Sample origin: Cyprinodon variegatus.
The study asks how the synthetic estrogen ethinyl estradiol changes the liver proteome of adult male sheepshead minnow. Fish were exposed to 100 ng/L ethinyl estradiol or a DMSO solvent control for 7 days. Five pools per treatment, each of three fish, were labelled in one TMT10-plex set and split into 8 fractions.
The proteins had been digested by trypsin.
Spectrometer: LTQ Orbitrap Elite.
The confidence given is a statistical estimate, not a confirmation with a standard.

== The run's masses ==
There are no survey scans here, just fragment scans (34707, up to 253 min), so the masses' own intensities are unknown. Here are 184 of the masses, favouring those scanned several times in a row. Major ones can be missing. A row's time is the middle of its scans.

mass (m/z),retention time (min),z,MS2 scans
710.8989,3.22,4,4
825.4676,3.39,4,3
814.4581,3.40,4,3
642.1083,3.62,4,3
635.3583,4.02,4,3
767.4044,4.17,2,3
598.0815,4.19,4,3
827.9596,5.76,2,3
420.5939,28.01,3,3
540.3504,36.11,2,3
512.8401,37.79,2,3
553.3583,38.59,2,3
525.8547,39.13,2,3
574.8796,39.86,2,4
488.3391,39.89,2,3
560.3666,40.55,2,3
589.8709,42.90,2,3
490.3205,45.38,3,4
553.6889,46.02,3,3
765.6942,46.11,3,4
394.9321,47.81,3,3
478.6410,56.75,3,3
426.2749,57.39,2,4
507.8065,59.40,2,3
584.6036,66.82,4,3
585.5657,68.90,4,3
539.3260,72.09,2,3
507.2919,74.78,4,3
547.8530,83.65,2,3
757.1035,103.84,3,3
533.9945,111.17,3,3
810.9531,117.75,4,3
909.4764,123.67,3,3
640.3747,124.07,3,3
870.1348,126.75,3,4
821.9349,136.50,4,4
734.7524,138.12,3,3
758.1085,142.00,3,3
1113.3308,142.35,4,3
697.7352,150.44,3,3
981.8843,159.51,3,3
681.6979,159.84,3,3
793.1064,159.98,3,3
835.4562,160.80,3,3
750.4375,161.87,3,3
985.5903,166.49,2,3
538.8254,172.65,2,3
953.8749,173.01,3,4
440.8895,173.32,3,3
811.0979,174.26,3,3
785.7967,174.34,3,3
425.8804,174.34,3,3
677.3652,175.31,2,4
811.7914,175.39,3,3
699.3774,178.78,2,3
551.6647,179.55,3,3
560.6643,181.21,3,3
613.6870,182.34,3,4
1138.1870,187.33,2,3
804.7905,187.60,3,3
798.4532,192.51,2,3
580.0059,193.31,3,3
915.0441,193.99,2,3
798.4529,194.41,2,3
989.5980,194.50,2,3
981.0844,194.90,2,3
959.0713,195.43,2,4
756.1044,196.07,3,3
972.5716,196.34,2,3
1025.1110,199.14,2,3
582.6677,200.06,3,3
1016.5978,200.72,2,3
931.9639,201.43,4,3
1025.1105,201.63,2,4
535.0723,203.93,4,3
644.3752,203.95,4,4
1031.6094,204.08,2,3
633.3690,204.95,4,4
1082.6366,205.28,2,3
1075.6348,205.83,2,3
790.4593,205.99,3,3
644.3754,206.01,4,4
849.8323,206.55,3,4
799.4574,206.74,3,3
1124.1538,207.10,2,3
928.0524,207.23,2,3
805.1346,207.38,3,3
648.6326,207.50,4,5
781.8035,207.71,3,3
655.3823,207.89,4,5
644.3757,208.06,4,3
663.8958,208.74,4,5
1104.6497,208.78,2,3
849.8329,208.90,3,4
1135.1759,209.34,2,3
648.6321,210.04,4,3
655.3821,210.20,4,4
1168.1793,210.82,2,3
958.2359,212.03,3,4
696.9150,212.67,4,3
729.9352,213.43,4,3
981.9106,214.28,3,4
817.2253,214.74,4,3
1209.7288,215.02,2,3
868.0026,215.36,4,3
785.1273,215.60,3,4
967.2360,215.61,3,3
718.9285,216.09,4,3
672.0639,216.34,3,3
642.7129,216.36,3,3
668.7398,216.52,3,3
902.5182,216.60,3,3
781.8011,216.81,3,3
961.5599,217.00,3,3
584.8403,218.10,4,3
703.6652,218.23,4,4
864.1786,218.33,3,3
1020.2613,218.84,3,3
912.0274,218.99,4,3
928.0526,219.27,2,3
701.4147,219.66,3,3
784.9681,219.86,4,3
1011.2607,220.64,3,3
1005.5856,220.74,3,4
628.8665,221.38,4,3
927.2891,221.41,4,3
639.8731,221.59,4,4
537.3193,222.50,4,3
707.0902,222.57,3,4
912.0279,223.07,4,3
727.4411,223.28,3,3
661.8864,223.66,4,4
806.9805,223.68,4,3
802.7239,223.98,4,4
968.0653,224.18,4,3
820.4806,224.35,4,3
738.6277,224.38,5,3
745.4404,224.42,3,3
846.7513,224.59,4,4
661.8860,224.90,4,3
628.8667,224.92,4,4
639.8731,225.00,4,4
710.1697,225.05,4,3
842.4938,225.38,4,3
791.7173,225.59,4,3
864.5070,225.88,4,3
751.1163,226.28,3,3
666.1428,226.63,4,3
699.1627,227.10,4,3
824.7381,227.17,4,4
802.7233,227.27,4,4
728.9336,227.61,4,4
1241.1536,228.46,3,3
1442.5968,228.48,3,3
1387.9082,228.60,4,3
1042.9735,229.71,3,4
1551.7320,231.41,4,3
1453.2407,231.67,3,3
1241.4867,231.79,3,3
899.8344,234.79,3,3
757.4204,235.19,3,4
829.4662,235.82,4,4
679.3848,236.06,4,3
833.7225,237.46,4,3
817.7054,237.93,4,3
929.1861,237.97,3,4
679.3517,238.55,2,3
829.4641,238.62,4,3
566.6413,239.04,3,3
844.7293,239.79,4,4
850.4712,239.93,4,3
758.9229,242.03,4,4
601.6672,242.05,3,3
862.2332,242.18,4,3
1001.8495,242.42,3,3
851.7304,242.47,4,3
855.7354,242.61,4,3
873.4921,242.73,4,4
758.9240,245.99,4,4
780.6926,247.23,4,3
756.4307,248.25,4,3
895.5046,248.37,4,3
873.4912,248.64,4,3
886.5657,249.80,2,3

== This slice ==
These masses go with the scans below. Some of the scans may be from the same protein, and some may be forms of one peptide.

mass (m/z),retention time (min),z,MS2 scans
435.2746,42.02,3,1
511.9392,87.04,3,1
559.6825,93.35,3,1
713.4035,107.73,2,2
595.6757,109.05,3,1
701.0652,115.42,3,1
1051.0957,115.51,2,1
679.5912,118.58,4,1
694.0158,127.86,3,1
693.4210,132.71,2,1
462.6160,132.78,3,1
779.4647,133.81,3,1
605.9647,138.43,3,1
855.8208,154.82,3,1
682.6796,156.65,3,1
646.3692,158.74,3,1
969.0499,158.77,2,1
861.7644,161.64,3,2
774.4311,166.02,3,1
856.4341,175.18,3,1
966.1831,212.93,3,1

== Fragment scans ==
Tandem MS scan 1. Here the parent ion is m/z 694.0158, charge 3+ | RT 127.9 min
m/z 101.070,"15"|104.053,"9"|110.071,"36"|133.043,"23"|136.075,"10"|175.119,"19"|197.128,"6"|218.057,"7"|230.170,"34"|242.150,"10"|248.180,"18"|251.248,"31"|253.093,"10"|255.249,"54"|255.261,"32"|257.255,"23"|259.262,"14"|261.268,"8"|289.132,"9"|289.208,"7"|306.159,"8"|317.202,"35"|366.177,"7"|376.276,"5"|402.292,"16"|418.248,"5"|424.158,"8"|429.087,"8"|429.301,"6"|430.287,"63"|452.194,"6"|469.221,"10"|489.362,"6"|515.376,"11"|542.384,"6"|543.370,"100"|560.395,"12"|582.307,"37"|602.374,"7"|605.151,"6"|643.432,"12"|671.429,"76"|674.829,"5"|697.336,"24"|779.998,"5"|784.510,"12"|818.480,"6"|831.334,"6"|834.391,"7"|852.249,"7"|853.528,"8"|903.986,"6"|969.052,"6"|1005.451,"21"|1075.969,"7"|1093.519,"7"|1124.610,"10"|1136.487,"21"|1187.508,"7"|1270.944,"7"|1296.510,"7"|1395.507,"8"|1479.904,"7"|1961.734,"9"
Ions assigned:
Q immonium 101.07
M immonium 104.05
H immonium 110.07
C(cam) immonium 133.04
Y immonium 136.08
y1 175.12
intact tag 230.17
int LQ 242.15
int HD 253.09
y2-NH3 289.13
a1 289.21
y2 306.16
b1 317.20
int HDL 366.18
a2 402.29
int GNHD 424.16
b2 430.29
y3-NH3 452.19
y3 469.22
a3 515.38
b3 543.37
y4 582.31
a4 643.43
b4 671.43
y5 697.34
b5 784.51
y6 834.39
y8 1005.45
y9 1136.49
y10 1296.51
ID: [TMT6plex]-SILQLC[Carbamidomethyl]MGNHDLYMR (very strong)
From: Ezrin b (A0A3Q2DNY9)

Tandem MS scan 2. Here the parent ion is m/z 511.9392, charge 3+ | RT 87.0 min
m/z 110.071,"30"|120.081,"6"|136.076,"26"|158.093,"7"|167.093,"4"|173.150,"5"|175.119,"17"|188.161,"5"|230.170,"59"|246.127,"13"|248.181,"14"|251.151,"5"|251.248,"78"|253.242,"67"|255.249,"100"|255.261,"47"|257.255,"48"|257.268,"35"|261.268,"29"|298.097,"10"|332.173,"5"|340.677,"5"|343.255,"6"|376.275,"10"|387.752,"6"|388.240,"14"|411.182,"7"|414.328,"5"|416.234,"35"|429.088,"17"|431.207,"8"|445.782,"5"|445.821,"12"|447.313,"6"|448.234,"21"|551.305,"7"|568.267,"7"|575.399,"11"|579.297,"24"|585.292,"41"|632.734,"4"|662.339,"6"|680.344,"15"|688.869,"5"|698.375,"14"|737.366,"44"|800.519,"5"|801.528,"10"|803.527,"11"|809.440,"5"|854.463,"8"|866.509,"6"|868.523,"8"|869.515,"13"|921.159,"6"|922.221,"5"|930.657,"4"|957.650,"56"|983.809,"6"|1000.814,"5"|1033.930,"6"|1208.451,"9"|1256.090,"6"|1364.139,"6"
Ions assigned:
H immonium 110.07
Y immonium 136.08
y1-NH3 158.09
y1 175.12
intact tag 230.17
a2 388.24
int LHC[Carbamidomethyl] 411.18
b2 416.23
y3-NH3 431.21
y3 448.23
a3 551.31
y4-NH3 568.27
b3 579.30
y4 585.29
b4-H2O 662.34
b4 680.34
y5 698.38
b5 737.37
y7 854.46
ID: [TMT6plex]-GEYTGVLHC[Carbamidomethyl]LR (very strong)
From: Mitochondrial dicarboxylate carrier (A0A3Q2D7N2)

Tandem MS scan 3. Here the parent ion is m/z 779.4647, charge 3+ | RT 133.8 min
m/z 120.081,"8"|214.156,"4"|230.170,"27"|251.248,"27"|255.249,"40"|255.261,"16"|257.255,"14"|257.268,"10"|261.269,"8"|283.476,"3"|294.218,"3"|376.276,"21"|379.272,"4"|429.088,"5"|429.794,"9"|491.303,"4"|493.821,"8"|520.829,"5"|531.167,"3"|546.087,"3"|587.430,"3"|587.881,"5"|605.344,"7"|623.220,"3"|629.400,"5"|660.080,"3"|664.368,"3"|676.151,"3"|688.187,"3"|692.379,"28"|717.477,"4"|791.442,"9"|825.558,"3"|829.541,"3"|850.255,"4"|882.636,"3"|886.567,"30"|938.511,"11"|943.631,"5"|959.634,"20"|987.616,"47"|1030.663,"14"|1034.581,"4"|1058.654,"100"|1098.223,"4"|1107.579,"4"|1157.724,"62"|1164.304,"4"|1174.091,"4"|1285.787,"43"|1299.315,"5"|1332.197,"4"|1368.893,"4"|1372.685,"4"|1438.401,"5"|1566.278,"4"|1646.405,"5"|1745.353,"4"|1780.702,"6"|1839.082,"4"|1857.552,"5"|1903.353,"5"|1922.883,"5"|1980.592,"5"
Ions assigned:
F immonium 120.08
intact tag 230.17
b1^2 294.22
y1 376.28
b3^2 379.27
y2 491.30
b6-H2O^2 520.83
b1 587.43
y3 605.34
y4 692.38
y5 791.44
b4 886.57
y6 938.51
a5 959.63
b5 987.62
a6 1030.66
y7-NH3 1034.58
b6 1058.65
b7 1157.72
b8 1285.79
ID: [TMT6plex]-K[TMT6plex]VAETAVQLFVSNDK[TMT6plex] (very strong)
From: Eukaryotic peptide chain release factor subunit 1 (A0A3Q2E1M5)

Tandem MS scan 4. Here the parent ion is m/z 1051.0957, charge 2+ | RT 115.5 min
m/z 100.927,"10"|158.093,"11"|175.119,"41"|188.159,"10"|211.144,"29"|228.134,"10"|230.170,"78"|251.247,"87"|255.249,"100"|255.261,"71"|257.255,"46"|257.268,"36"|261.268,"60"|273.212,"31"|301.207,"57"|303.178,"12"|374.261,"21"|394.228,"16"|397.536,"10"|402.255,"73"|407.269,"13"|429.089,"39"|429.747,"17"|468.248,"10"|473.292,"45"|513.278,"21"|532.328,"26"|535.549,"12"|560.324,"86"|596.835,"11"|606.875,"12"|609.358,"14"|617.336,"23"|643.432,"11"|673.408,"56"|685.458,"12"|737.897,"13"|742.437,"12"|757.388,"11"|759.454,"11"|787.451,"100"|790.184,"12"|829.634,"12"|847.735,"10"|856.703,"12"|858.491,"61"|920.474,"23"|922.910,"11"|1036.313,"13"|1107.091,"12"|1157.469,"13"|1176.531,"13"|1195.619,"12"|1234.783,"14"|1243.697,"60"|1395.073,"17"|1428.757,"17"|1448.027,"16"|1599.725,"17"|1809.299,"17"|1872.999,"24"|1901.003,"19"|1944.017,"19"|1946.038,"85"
Ions assigned:
y1-NH3 158.09
y1 175.12
intact tag 230.17
a1 273.21
b1 301.21
y2 303.18
a2 374.26
b2 402.26
b3 473.29
y4-NH3 513.28
a4 532.33
b4 560.32
y5 617.34
b5 673.41
a6 759.45
b6 787.45
b7 858.49
y8 920.47
y11 1243.70
ID: [TMT6plex]-ATASLNAPLITTTSNIQR (very strong)
From: NADH-ubiquinone oxidoreductase chain 5 (ND5, A0A0N9LNW0)

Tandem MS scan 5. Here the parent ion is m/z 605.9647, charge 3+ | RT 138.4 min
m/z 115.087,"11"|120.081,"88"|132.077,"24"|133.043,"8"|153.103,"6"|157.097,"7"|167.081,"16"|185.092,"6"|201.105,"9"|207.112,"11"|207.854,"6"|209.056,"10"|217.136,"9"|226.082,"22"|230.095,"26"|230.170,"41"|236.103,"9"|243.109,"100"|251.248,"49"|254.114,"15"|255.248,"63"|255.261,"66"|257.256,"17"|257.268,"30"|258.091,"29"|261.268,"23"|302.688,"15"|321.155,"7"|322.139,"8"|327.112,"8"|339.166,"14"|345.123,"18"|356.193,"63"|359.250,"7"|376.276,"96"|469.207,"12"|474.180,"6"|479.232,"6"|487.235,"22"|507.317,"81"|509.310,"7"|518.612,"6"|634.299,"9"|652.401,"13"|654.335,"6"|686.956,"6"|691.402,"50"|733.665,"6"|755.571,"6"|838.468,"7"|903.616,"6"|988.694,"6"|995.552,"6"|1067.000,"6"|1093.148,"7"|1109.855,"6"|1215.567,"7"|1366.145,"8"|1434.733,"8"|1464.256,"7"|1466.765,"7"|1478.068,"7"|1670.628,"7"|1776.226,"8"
Ions assigned:
F immonium 120.08
C(cam) immonium 133.04
int SP-CO 157.10
int SP-H2O 167.08
int SP 185.09
b2-NH3 226.08
int PC[Carbamidomethyl]-CO 230.10
intact tag 230.17
b2 243.11
int PC[Carbamidomethyl] 258.09
y3^2 302.69
int SFS 322.14
int PC[Carbamidomethyl]S-H2O 327.11
b3-NH3 339.17
int PC[Carbamidomethyl]S 345.12
b3 356.19
y1-NH3 359.25
y1 376.28
b4 487.24
y2 507.32
b5 634.30
y4 691.40
y5 838.47
ID: NQLMFPC[Carbamidomethyl]SFSPMK[TMT6plex] (very strong)
From: Nipsnap homolog 3A (C. elegans) (A0A3Q2DSA3)

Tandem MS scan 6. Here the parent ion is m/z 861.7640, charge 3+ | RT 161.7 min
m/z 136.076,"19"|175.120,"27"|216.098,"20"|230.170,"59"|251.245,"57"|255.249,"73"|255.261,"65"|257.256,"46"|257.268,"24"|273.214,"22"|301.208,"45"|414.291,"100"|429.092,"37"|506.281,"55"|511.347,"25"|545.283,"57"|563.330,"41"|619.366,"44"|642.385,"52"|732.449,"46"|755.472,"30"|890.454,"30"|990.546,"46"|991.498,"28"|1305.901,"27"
Ions assigned:
Y immonium 136.08
y1 175.12
intact tag 230.17
a1 273.21
b1 301.21
b2 414.29
b3 511.35
y4 545.28
b4 642.39
b5 755.47
y7-CH4SO 890.45
y8-CH4SO 991.50
ID: [TMT6plex]-ALPMLTSQDNEVTYM[Oxidation]VPWSR (strong)
From: Nipsnap homolog 3A (C. elegans) (A0A3Q2DSA3)

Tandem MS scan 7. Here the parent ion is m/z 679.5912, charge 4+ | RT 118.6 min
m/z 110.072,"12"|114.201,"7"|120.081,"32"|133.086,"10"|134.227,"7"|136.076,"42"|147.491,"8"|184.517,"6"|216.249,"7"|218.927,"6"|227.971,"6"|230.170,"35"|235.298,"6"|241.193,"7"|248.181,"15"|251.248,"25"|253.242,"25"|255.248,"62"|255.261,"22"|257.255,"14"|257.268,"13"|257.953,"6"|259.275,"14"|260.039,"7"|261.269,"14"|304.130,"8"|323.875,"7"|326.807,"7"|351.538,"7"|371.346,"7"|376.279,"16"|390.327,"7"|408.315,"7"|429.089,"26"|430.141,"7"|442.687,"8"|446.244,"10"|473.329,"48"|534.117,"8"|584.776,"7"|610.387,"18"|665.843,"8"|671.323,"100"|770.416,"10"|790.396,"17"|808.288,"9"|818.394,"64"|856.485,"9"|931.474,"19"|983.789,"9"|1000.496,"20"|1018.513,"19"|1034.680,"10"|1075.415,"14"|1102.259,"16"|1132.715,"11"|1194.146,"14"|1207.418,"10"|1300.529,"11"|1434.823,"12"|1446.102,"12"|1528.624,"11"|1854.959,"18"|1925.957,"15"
Ions assigned:
H immonium 110.07
F immonium 120.08
Y immonium 136.08
intact tag 230.17
y1 376.28
y2 473.33
y3 610.39
b3 671.32
y4 770.42
a4 790.40
b4 818.39
b5 931.47
b6-H2O 1000.50
b6 1018.51
ID: [TMT6plex]-YYDFLSAYSAVNQGHC[Carbamidomethyl]HPK[TMT6plex] (strong)
From: Ornithine aminotransferase (A0A3Q2EC45)

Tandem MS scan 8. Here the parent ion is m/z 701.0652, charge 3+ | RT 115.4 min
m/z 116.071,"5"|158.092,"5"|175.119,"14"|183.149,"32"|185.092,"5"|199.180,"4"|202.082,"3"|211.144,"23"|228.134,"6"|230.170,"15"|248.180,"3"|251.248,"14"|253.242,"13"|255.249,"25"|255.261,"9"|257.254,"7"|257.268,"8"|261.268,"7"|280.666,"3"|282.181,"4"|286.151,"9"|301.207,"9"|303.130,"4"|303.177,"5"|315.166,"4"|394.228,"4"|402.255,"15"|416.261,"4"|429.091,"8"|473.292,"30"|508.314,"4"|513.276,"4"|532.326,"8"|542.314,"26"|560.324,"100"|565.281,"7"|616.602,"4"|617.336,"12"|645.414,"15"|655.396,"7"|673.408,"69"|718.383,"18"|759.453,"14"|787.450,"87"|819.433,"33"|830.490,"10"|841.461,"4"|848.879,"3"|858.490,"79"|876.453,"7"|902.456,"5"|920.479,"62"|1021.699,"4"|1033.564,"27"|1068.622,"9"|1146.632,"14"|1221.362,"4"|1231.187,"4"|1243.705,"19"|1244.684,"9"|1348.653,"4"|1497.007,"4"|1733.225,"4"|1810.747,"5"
The same neutral mass as scan 4, in a different charge state and at about the same time. Shared peaks include that scan's b5, b6, b7, y1, y2, y5, y8 and y11.
Ions assigned:
y1-NH3 158.09
y1 175.12
int PL-CO 183.15
int SN 202.08
int PL 211.14
int LN 228.13
intact tag 230.17
int APL 282.18
y2-NH3 286.15
b1 301.21
int TSN 303.13
y2 303.18
int SLN 315.17
b2 402.26
y3 416.26
b3 473.29
y4-NH3 513.28
a4 532.33
b4-H2O 542.31
b4 560.32
y5 617.34
a5 645.41
b5-H2O 655.40
b5 673.41
y6 718.38
a6 759.45
b6 787.45
y7 819.43
a7 830.49
b7-NH3 841.46
b7 858.49
y8 920.48
y9 1033.56
b9 1068.62
y11 1243.71
ID: [TMT6plex]-ATASLNAPLITTTSNIQR (very strong)
From: NADH-ubiquinone oxidoreductase chain 5 (ND5, A0A0N9LNW0)

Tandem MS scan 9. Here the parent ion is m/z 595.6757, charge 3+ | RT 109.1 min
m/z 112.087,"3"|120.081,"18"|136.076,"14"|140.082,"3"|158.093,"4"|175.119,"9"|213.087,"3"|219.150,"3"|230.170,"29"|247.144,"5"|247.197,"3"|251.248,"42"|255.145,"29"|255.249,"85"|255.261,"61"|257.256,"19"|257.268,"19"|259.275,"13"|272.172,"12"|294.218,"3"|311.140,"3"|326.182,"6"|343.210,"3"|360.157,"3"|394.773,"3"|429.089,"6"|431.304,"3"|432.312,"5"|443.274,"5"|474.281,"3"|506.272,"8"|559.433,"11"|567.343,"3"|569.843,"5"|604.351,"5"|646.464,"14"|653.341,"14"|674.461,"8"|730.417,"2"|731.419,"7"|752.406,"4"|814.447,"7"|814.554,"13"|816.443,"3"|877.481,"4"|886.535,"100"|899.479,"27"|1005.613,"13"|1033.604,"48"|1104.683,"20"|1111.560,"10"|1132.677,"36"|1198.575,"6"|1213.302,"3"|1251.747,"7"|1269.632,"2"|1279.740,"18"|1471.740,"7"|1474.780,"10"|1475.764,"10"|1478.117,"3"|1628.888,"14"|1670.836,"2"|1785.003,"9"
Ions assigned:
R-NH3 immonium 112.09
F immonium 120.08
Y immonium 136.08
y1-NH3 158.09
y1 175.12
int PD 213.09
int FV-CO 219.15
intact tag 230.17
int FV 247.14
y2-NH3 255.15
y2 272.17
b1^2 294.22
int FY 311.14
y3-NH3 326.18
y3 343.21
int PDF 360.16
y4 506.27
a1 559.43
a2 646.46
y5 653.34
b2 674.46
y6 752.41
b4 886.54
y7 899.48
a5 1005.61
b5 1033.60
a6 1104.68
y9 1111.56
b6 1132.68
a7 1251.75
b7 1279.74
p 1785.00
ID: [TMT6plex]-K[TMT6plex]SPDFVFYAPR (very strong)
From: Ezrin b (A0A3Q2DNY9)

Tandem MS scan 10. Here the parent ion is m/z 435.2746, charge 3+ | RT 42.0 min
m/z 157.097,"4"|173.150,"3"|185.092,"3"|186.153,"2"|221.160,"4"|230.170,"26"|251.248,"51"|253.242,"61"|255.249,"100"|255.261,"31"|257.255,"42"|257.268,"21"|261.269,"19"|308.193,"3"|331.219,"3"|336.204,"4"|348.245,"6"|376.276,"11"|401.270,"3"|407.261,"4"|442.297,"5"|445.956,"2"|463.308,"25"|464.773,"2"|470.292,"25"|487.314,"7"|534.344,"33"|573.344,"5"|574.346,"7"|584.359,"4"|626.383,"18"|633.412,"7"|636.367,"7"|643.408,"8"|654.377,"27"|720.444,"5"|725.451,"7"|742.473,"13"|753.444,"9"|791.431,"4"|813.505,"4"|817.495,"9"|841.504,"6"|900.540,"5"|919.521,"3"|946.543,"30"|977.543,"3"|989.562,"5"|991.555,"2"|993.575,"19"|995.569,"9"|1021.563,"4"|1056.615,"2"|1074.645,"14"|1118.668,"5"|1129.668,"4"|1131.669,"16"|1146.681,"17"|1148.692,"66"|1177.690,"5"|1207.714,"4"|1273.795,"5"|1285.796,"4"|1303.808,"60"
Ions assigned:
intact tag 230.17
b1 331.22
b4^2 336.20
y1 376.28
y2 463.31
b7^2 464.77
b2-NH3 470.29
b2 487.31
y3 534.34
y4 633.41
b4-NH3 654.38
y5 720.44
b5-NH3 753.44
y6 817.50
b6 841.50
p 1303.81
ID: [TMT6plex]-TRPSVASK[TMT6plex] (very strong)
From: Ornithine aminotransferase (A0A3Q2EC45)

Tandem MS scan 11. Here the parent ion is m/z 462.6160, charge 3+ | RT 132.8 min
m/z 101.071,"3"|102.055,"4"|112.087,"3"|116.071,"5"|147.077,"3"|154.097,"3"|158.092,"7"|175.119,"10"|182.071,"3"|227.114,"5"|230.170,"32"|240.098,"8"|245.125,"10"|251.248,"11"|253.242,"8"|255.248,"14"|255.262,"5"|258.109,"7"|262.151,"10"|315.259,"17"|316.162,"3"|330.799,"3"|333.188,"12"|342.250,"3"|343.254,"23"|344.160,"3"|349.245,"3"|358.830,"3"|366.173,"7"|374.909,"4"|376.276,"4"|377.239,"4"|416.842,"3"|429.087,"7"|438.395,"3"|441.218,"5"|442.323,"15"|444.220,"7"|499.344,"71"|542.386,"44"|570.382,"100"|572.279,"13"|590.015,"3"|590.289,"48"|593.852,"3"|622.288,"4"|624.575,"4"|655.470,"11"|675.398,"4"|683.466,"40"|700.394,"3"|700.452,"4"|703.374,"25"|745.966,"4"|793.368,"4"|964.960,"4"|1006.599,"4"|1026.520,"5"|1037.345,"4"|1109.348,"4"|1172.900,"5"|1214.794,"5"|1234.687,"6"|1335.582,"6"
Ions assigned:
Q immonium 101.07
E immonium 102.06
R-NH3 immonium 112.09
y1-NH3 158.09
y1 175.12
intact tag 230.17
int EQ-H2O 240.10
y2-NH3 245.13
int EQ 258.11
y2 262.15
a1 315.26
y3-NH3 316.16
y3 333.19
b1 343.25
b2 442.32
y4-NH3 444.22
b3 499.34
a4 542.39
b4 570.38
y5-H2O 572.28
y5 590.29
a5 655.47
b5 683.47
y6 703.37
ID: [TMT6plex]-IVGALIEQASR (very strong)
From: Ornithine aminotransferase (A0A3Q2EC45)

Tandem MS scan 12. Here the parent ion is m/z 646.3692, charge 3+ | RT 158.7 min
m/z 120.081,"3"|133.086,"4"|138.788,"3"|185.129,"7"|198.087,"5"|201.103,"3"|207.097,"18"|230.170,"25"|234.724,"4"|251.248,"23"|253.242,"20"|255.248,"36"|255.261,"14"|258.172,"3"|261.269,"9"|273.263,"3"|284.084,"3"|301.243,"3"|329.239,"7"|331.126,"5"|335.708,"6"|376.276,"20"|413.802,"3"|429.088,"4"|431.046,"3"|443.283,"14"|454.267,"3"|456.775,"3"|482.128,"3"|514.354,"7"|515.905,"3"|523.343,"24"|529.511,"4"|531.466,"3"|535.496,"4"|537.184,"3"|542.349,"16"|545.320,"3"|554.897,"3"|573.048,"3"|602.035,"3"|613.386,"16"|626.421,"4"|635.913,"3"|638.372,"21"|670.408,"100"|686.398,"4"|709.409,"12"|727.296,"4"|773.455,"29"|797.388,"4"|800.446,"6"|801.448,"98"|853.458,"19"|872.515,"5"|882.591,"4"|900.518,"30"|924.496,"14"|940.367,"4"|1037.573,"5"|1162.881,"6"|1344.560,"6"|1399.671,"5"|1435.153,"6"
Ions assigned:
F immonium 120.08
int LA 185.13
intact tag 230.17
a1 301.24
b1 329.24
int GSAD 331.13
y1 376.28
b2 443.28
a3 514.35
y2 523.34
b3 542.35
b4 613.39
y3 638.37
b5 670.41
y4 709.41
a6 773.46
b6 801.45
y6 853.46
b7 900.52
y7 924.50
y8 1037.57
ID: [TMT6plex]-VNVAGMVLAGSADFK[TMT6plex] (very strong)
From: Eukaryotic peptide chain release factor subunit 1 (A0A3Q2E1M5)

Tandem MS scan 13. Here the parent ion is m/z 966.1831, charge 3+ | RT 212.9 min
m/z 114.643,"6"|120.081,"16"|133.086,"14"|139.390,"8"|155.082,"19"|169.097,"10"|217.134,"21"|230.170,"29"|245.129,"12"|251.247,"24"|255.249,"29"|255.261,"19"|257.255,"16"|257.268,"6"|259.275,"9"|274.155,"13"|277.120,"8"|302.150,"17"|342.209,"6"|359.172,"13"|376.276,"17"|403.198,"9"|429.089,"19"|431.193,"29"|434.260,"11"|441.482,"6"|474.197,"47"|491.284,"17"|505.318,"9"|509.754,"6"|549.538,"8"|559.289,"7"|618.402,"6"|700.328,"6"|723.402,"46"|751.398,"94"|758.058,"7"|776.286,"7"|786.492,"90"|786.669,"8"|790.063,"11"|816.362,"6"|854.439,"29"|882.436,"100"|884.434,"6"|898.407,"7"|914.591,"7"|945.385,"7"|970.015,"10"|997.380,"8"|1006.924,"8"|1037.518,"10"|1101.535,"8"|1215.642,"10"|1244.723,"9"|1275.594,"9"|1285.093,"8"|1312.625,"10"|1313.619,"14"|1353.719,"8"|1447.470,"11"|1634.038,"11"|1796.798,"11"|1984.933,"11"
Ions assigned:
F immonium 120.08
intact tag 230.17
int FGP 302.15
int PFN 359.17
y1 376.28
int PGFE 431.19
b2 434.26
int PFND 474.20
b3 491.28
y2 505.32
y3 618.40
a5 723.40
b5 751.40
y5 786.49
a6 854.44
b6 882.44
b10 1312.63
b10+i 1313.62
ID: [TMT6plex]-GFGPYMPGFELVPFNDIPALEK[TMT6plex] (strong)
From: Ornithine aminotransferase (A0A3Q2EC45)

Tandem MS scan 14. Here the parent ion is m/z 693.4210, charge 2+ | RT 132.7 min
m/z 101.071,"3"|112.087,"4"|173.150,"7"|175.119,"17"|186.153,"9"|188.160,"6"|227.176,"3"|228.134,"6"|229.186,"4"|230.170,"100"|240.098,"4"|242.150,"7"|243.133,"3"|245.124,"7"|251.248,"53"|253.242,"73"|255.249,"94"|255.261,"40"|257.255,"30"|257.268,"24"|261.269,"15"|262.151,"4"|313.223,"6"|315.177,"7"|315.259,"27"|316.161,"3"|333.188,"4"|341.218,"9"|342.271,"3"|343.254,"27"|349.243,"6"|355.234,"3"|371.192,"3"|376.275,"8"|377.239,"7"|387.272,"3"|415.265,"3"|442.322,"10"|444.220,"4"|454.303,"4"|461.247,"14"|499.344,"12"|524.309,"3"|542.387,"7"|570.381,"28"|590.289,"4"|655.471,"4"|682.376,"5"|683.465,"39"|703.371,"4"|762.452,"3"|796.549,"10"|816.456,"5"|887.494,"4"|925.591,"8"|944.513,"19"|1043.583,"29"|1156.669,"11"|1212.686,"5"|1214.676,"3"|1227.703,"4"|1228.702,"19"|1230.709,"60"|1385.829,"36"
The same neutral mass as scan 11, at another charge and at about the same time. Recurring here: that scan's b3, b4, b5, y1, y2, y3, y5 and y6.
Ions assigned:
Q immonium 101.07
R-NH3 immonium 112.09
y1 175.12
int VGA 228.13
intact tag 230.17
int GAL 242.15
y2-NH3 245.12
y2 262.15
y3-H2O 315.18
a1 315.26
y3-NH3 316.16
y3 333.19
int VGAL 341.22
b1 343.25
int GALI 355.23
int IEQ 371.19
b2 442.32
y4-NH3 444.22
y4 461.25
b3 499.34
a4 542.39
b4 570.38
y5 590.29
a5 655.47
b5 683.47
y6 703.37
b6 796.55
y7 816.46
y8 887.49
b7 925.59
y9 944.51
y10 1043.58
p 1385.83
ID: [TMT6plex]-IVGALIEQASR (very strong)
From: Ornithine aminotransferase (A0A3Q2EC45)

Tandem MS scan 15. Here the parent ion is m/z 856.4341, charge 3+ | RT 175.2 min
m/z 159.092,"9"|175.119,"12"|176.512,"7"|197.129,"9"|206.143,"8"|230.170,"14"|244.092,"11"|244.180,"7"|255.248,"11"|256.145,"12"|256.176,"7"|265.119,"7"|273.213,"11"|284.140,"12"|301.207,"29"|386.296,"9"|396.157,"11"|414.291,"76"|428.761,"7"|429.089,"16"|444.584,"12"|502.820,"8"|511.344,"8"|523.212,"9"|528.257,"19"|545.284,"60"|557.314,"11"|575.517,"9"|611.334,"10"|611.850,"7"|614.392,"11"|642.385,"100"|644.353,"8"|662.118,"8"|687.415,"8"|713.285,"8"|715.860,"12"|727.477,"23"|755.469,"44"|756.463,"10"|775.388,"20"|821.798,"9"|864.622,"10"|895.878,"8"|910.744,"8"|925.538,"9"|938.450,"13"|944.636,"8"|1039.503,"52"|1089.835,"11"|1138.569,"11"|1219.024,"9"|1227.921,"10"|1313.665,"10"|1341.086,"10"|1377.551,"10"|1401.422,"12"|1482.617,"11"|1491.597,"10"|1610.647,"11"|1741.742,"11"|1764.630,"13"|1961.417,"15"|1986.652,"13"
Compared with scan 6, the neutral mass is about 15.99 Da lighter. Recurring here: that scan's b1, b2, b3, b4, b5, y1 and y4.
Ions assigned:
W immonium 159.09
y1 175.12
int VP 197.13
intact tag 230.17
int QD 244.09
int PW-CO 256.15
int TY 265.12
a1 273.21
int PW 284.14
b1 301.21
a2 386.30
int TYM 396.16
b2 414.29
b3 511.34
y4-NH3 528.26
y4 545.28
a4 614.39
b4 642.39
y5 644.35
a5 727.48
b5 755.47
y6 775.39
b7-H2O 925.54
y7 938.45
y8 1039.50
y9 1138.57
ID: [TMT6plex]-ALPMLTSQDNEVTYMVPWSR (very strong)
From: Nipsnap homolog 3A (C. elegans) (A0A3Q2DSA3)

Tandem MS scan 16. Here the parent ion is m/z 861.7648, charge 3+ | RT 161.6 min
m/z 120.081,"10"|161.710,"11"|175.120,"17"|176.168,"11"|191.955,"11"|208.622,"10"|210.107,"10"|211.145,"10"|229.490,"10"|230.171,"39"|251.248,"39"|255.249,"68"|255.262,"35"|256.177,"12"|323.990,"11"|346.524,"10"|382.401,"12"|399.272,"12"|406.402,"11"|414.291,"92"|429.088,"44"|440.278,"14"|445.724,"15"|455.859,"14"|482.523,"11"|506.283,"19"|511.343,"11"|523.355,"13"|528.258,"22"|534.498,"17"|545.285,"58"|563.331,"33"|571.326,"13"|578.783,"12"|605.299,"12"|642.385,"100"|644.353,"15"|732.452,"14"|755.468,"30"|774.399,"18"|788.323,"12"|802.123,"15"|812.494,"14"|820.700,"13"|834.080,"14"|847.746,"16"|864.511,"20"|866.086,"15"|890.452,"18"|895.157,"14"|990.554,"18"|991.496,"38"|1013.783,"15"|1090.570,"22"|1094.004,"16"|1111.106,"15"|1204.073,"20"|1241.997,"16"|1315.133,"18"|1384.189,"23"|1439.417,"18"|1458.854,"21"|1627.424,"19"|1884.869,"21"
The same precursor as scan 6 and at about the same time. The peaks in common include that scan's b2, b3, b4, b5, y1 and y4.
Ions assigned:
y1 175.12
intact tag 230.17
b2 414.29
b3 511.34
y8^2 528.26
y4 545.29
b4 642.39
y5 644.35
b5 755.47
y7-CH4SO 890.45
y8-CH4SO 991.50
y9-CH4SO 1090.57
ID: [TMT6plex]-ALPMLTSQDNEVTYM[Oxidation]VPWSR (strong)
From: Nipsnap homolog 3A (C. elegans) (A0A3Q2DSA3)

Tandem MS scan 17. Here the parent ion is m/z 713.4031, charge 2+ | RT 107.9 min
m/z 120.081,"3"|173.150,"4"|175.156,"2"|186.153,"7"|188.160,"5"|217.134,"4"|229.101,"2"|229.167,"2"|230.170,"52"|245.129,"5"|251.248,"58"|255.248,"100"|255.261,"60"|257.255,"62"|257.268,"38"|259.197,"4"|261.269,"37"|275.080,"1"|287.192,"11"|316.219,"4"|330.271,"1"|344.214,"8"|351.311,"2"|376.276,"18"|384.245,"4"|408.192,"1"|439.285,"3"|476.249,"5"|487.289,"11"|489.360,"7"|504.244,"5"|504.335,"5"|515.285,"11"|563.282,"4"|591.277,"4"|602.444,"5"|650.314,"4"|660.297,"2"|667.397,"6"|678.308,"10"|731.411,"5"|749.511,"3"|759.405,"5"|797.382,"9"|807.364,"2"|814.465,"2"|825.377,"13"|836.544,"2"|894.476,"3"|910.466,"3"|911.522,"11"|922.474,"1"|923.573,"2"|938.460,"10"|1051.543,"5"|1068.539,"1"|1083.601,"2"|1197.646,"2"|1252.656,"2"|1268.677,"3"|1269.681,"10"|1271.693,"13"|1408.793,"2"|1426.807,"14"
Ions assigned:
F immonium 120.08
intact tag 230.17
a1 259.20
b1 287.19
y1 376.28
b2 384.25
a3 487.29
y2 504.34
b3 515.29
y3 667.40
a5 731.41
b5 759.41
y4 814.47
a6 894.48
y5 911.52
b6 922.47
ID: [TMT6plex]-GPMPFYQK[TMT6plex] (strong)
From: Mitochondrial dicarboxylate carrier (A0A3Q2D7N2)

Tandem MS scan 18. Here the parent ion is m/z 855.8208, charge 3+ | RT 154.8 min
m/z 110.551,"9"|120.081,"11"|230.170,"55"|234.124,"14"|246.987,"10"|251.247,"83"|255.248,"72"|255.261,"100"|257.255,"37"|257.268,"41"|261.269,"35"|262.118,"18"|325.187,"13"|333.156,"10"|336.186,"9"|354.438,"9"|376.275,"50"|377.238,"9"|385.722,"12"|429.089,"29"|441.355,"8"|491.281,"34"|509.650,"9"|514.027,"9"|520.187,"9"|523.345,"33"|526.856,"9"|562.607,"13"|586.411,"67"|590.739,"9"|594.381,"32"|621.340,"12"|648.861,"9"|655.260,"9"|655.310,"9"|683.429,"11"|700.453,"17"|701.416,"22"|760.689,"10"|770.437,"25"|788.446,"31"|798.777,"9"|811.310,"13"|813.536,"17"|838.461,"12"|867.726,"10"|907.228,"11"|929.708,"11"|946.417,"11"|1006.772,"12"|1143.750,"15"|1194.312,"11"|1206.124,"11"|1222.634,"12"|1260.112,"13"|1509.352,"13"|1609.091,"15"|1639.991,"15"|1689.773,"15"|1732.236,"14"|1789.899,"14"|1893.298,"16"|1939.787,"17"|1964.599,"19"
Ions assigned:
F immonium 120.08
intact tag 230.17
int NPL 325.19
y1 376.28
b1 377.24
b2 491.28
y3 586.41
y4-NH3 683.43
y4 700.45
b4 701.42
b5-H2O 770.44
b5 788.45
y5 813.54
ID: [TMT6plex]-FNPLSPINENNPSVINPIK[TMT6plex] (strong)
From: NADH-ubiquinone oxidoreductase chain 5 (ND5, A0A0N9LNW0)

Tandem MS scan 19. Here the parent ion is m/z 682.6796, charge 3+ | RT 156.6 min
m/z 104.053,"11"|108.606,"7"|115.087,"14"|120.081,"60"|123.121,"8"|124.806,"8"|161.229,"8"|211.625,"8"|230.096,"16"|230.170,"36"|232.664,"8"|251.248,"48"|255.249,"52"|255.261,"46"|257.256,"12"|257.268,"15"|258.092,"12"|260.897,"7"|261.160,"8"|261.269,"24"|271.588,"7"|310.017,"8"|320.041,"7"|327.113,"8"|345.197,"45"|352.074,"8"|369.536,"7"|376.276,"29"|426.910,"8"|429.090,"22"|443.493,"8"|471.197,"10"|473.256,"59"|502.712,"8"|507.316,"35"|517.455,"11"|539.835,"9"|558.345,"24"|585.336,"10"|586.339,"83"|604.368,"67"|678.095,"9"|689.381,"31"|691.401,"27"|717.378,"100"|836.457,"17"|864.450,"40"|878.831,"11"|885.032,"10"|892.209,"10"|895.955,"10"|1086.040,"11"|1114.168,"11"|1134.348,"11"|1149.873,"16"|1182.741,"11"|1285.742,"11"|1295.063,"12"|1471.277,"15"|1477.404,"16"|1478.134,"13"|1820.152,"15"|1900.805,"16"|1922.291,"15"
Compared with scan 5, the neutral mass is about 230.14 Da heavier. Recurring here: scan 5's y1, y2 and y4. Shifted by that mass: scan 5's b2 to 473.26, b3 to 586.34, b4 to 717.38, b5 to 864.45.
Ions assigned:
M immonium 104.05
F immonium 120.08
int PC[Carbamidomethyl]-CO 230.10
intact tag 230.17
int PC[Carbamidomethyl] 258.09
b1 345.20
y1 376.28
b2 473.26
y2 507.32
a3 558.35
b3 586.34
y3 604.37
a4 689.38
y4 691.40
b4 717.38
a5 836.46
b5 864.45
ID: [TMT6plex]-N[Deamidated]QLMFPC[Carbamidomethyl]SFSPMK[TMT6plex] (very strong)
From: Nipsnap homolog 3A (C. elegans) (A0A3Q2DSA3)

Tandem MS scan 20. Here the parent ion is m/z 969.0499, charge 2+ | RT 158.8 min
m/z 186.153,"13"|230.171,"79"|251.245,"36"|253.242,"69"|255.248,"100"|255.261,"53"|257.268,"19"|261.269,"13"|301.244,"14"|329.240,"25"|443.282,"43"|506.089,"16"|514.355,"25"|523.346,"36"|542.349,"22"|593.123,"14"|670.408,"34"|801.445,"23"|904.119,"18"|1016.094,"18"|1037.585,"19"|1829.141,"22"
The same neutral mass as scan 12, at another charge and at about the same time. The peaks in common include scan 12's b1, b2, b3, b5, b6, y2 and y8.
Ions assigned:
intact tag 230.17
a1 301.24
b1 329.24
b2 443.28
a3 514.36
y2 523.35
b3 542.35
b5 670.41
b6 801.45
y8 1037.59
ID: [TMT6plex]-VNVAGMVLAGSADFK[TMT6plex] (very strong)
From: Eukaryotic peptide chain release factor subunit 1 (A0A3Q2E1M5)

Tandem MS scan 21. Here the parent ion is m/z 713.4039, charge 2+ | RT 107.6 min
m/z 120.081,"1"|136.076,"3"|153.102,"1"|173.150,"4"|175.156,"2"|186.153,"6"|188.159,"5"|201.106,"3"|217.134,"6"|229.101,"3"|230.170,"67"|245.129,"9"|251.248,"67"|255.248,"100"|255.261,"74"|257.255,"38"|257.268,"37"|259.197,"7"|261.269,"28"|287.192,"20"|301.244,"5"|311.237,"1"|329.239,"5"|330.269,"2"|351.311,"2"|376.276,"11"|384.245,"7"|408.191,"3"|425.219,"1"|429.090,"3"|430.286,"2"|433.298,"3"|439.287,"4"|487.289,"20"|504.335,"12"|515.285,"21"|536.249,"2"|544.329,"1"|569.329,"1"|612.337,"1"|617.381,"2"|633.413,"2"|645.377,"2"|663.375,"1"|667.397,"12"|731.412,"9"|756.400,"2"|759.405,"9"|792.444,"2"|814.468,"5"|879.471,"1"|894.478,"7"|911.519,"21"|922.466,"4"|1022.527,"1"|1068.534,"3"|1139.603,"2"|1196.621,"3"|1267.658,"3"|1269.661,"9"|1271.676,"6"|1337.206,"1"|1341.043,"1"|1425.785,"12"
Same precursor as scan 17 and at about the same time. Shared peaks include that scan's b3, b5, b6, y1, y2, y3, y4 and y5.
Ions assigned:
F immonium 120.08
Y immonium 136.08
intact tag 230.17
a1 259.20
b1 287.19
y1 376.28
b2 384.25
int PFY 408.19
a3 487.29
y2 504.34
b3 515.29
int PFYQ 536.25
b4 612.34
y3 667.40
a5 731.41
b5 759.41
y4 814.47
a6 894.48
y5 911.52
b6 922.47
y7 1139.60
ID: [TMT6plex]-GPMPFYQK[TMT6plex] (very strong)
From: Mitochondrial dicarboxylate carrier (A0A3Q2D7N2)
Looks chimeric with: [TMT6plex]-VTNTFSIGK[TMT6plex] (2+, m/z 712.93): b2 430.29, y2 433.30, b3 544.33, y4 633.41, b4 645.38, b5 792.44

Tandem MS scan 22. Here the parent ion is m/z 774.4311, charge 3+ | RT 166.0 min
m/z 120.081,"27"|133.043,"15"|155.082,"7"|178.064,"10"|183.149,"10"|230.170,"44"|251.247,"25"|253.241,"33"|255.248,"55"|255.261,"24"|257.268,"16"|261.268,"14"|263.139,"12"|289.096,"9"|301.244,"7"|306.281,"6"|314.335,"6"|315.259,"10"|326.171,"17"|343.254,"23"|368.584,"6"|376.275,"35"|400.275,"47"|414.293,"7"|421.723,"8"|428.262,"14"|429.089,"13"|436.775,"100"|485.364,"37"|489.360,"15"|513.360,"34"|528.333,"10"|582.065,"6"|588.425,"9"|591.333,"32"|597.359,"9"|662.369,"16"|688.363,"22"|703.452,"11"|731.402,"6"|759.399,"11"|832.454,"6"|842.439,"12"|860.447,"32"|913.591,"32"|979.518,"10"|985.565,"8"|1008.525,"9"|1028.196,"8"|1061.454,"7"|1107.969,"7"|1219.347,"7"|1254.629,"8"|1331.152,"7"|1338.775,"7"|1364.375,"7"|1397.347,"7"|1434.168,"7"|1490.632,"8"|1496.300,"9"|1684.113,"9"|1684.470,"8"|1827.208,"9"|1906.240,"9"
Ions assigned:
F immonium 120.08
C(cam) immonium 133.04
intact tag 230.17
int GC[Carbamidomethyl]A 289.10
a1 315.26
int PLD 326.17
b1 343.25
y1 376.28
b2 414.29
y2 489.36
b4 528.33
y3 588.43
b5 688.36
y4 703.45
a6 731.40
b6 759.40
a7 832.45
b7-H2O 842.44
b7 860.45
y6 913.59
ID: [TMT6plex]-IAGGC[Carbamidomethyl]ATFLC[Carbamidomethyl]QPLDVLK[TMT6plex] (very strong)
From: Mitochondrial dicarboxylate carrier (A0A3Q2D7N2)

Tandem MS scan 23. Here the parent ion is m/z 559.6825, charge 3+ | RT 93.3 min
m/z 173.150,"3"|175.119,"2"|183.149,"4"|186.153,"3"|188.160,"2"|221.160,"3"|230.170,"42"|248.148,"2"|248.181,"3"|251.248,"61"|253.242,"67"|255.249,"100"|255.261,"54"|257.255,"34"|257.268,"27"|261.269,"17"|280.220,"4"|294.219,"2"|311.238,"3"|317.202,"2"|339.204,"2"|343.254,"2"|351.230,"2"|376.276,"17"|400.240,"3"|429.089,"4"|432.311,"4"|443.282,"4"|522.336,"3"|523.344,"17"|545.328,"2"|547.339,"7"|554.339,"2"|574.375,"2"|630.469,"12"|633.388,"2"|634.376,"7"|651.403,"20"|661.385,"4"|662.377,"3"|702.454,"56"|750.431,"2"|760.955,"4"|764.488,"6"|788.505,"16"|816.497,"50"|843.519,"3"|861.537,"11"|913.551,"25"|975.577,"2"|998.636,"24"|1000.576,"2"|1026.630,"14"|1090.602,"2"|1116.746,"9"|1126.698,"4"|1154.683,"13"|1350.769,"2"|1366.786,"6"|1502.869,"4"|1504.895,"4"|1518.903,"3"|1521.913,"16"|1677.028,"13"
Ions assigned:
intact tag 230.17
b1^2 294.22
int PLQ 339.20
y1 376.28
b3-NH3^2 400.24
y2 523.34
y3-H2O 633.39
y3-NH3 634.38
y3 651.40
b2 702.45
y4 764.49
a3 788.51
b3 816.50
y5 861.54
b4 913.55
y6 975.58
a5 998.64
b5 1026.63
y7 1090.60
a6 1126.70
b6 1154.68
p 1677.03
ID: [TMT6plex]-K[TMT6plex]DNPLQFK[TMT6plex] (very strong)
From: Ezrin b (A0A3Q2DNY9)

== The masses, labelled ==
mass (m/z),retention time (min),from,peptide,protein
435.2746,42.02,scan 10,[TMT6plex]-TRPSVASK[TMT6plex],Ornithine aminotransferase (A0A3Q2EC45)
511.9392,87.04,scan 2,[TMT6plex]-GEYTGVLHC[Carbamidomethyl]LR,Mitochondrial dicarboxylate carrier (A0A3Q2D7N2)
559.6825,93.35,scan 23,[TMT6plex]-K[TMT6plex]DNPLQFK[TMT6plex],Ezrin b (A0A3Q2DNY9)
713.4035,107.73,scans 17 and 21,[TMT6plex]-GPMPFYQK[TMT6plex],Mitochondrial dicarboxylate carrier (A0A3Q2D7N2)
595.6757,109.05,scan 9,[TMT6plex]-K[TMT6plex]SPDFVFYAPR,Ezrin b (A0A3Q2DNY9)
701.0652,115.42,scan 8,[TMT6plex]-ATASLNAPLITTTSNIQR,ND5
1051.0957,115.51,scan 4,[TMT6plex]-ATASLNAPLITTTSNIQR,ND5
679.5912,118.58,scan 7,[TMT6plex]-YYDFLSAYSAVNQGHC[Carbamidomethyl]HPK[TMT6plex],Ornithine aminotransferase (A0A3Q2EC45)
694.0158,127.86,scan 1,[TMT6plex]-SILQLC[Carbamidomethyl]MGNHDLYMR,Ezrin b (A0A3Q2DNY9)
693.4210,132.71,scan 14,[TMT6plex]-IVGALIEQASR,Ornithine aminotransferase (A0A3Q2EC45)
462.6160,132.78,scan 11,[TMT6plex]-IVGALIEQASR,Ornithine aminotransferase (A0A3Q2EC45)
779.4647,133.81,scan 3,[TMT6plex]-K[TMT6plex]VAETAVQLFVSNDK[TMT6plex],Eukaryotic peptide chain release factor subunit 1 (A0A3Q2E1M5)
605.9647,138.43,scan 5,NQLMFPC[Carbamidomethyl]SFSPMK[TMT6plex],Nipsnap homolog 3A (C. elegans) (A0A3Q2DSA3)
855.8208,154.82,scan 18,[TMT6plex]-FNPLSPINENNPSVINPIK[TMT6plex],ND5
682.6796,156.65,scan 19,[TMT6plex]-N[Deamidated]QLMFPC[Carbamidomethyl]SFSPMK[TMT6plex],Nipsnap homolog 3A (C. elegans) (A0A3Q2DSA3)
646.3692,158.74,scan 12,[TMT6plex]-VNVAGMVLAGSADFK[TMT6plex],Eukaryotic peptide chain release factor subunit 1 (A0A3Q2E1M5)
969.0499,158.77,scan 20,[TMT6plex]-VNVAGMVLAGSADFK[TMT6plex],Eukaryotic peptide chain release factor subunit 1 (A0A3Q2E1M5)
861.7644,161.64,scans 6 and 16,[TMT6plex]-ALPMLTSQDNEVTYM[Oxidation]VPWSR,Nipsnap homolog 3A (C. elegans) (A0A3Q2DSA3)
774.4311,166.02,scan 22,[TMT6plex]-IAGGC[Carbamidomethyl]ATFLC[Carbamidomethyl]QPLDVLK[TMT6plex],Mitochondrial dicarboxylate carrier (A0A3Q2D7N2)
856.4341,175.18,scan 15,[TMT6plex]-ALPMLTSQDNEVTYMVPWSR,Nipsnap homolog 3A (C. elegans) (A0A3Q2DSA3)
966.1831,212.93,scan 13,[TMT6plex]-GFGPYMPGFELVPFNDIPALEK[TMT6plex],Ornithine aminotransferase (A0A3Q2EC45)

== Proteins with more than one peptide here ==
- Scans 1, 9 and 23: 3 peptides of Ezrin b (A0A3Q2DNY9). These scans cover residues 72-79, 263-273 and 279-293 of its 582 residues.
- Scans 2, 17, 21 and 22: 3 peptides of Mitochondrial dicarboxylate carrier (A0A3Q2D7N2). These scans cover residues 94-101, 207-223 and 231-241 of its 286 residues.
- Scans 3, 12 and 20: 2 peptides of Eukaryotic peptide chain release factor subunit 1 (A0A3Q2E1M5). These scans cover residues 204-233 of its 443 residues.
- Scans 4, 8 and 18: 2 peptides of NADH-ubiquinone oxidoreductase chain 5 (ND5, A0A0N9LNW0). These scans cover residues 443-461 and 572-589 of its 612 residues.
- Scans 5, 6, 15, 16 and 19: 2 peptides of Nipsnap homolog 3A (C. elegans) (A0A3Q2DSA3). These scans cover residues 119-138 and 238-250 of its 250 residues.
- Scans 7, 10, 11, 13 and 14: 4 peptides of Ornithine aminotransferase (A0A3Q2EC45). These scans cover residues 27-34, 75-104 and 193-214 of its 436 residues.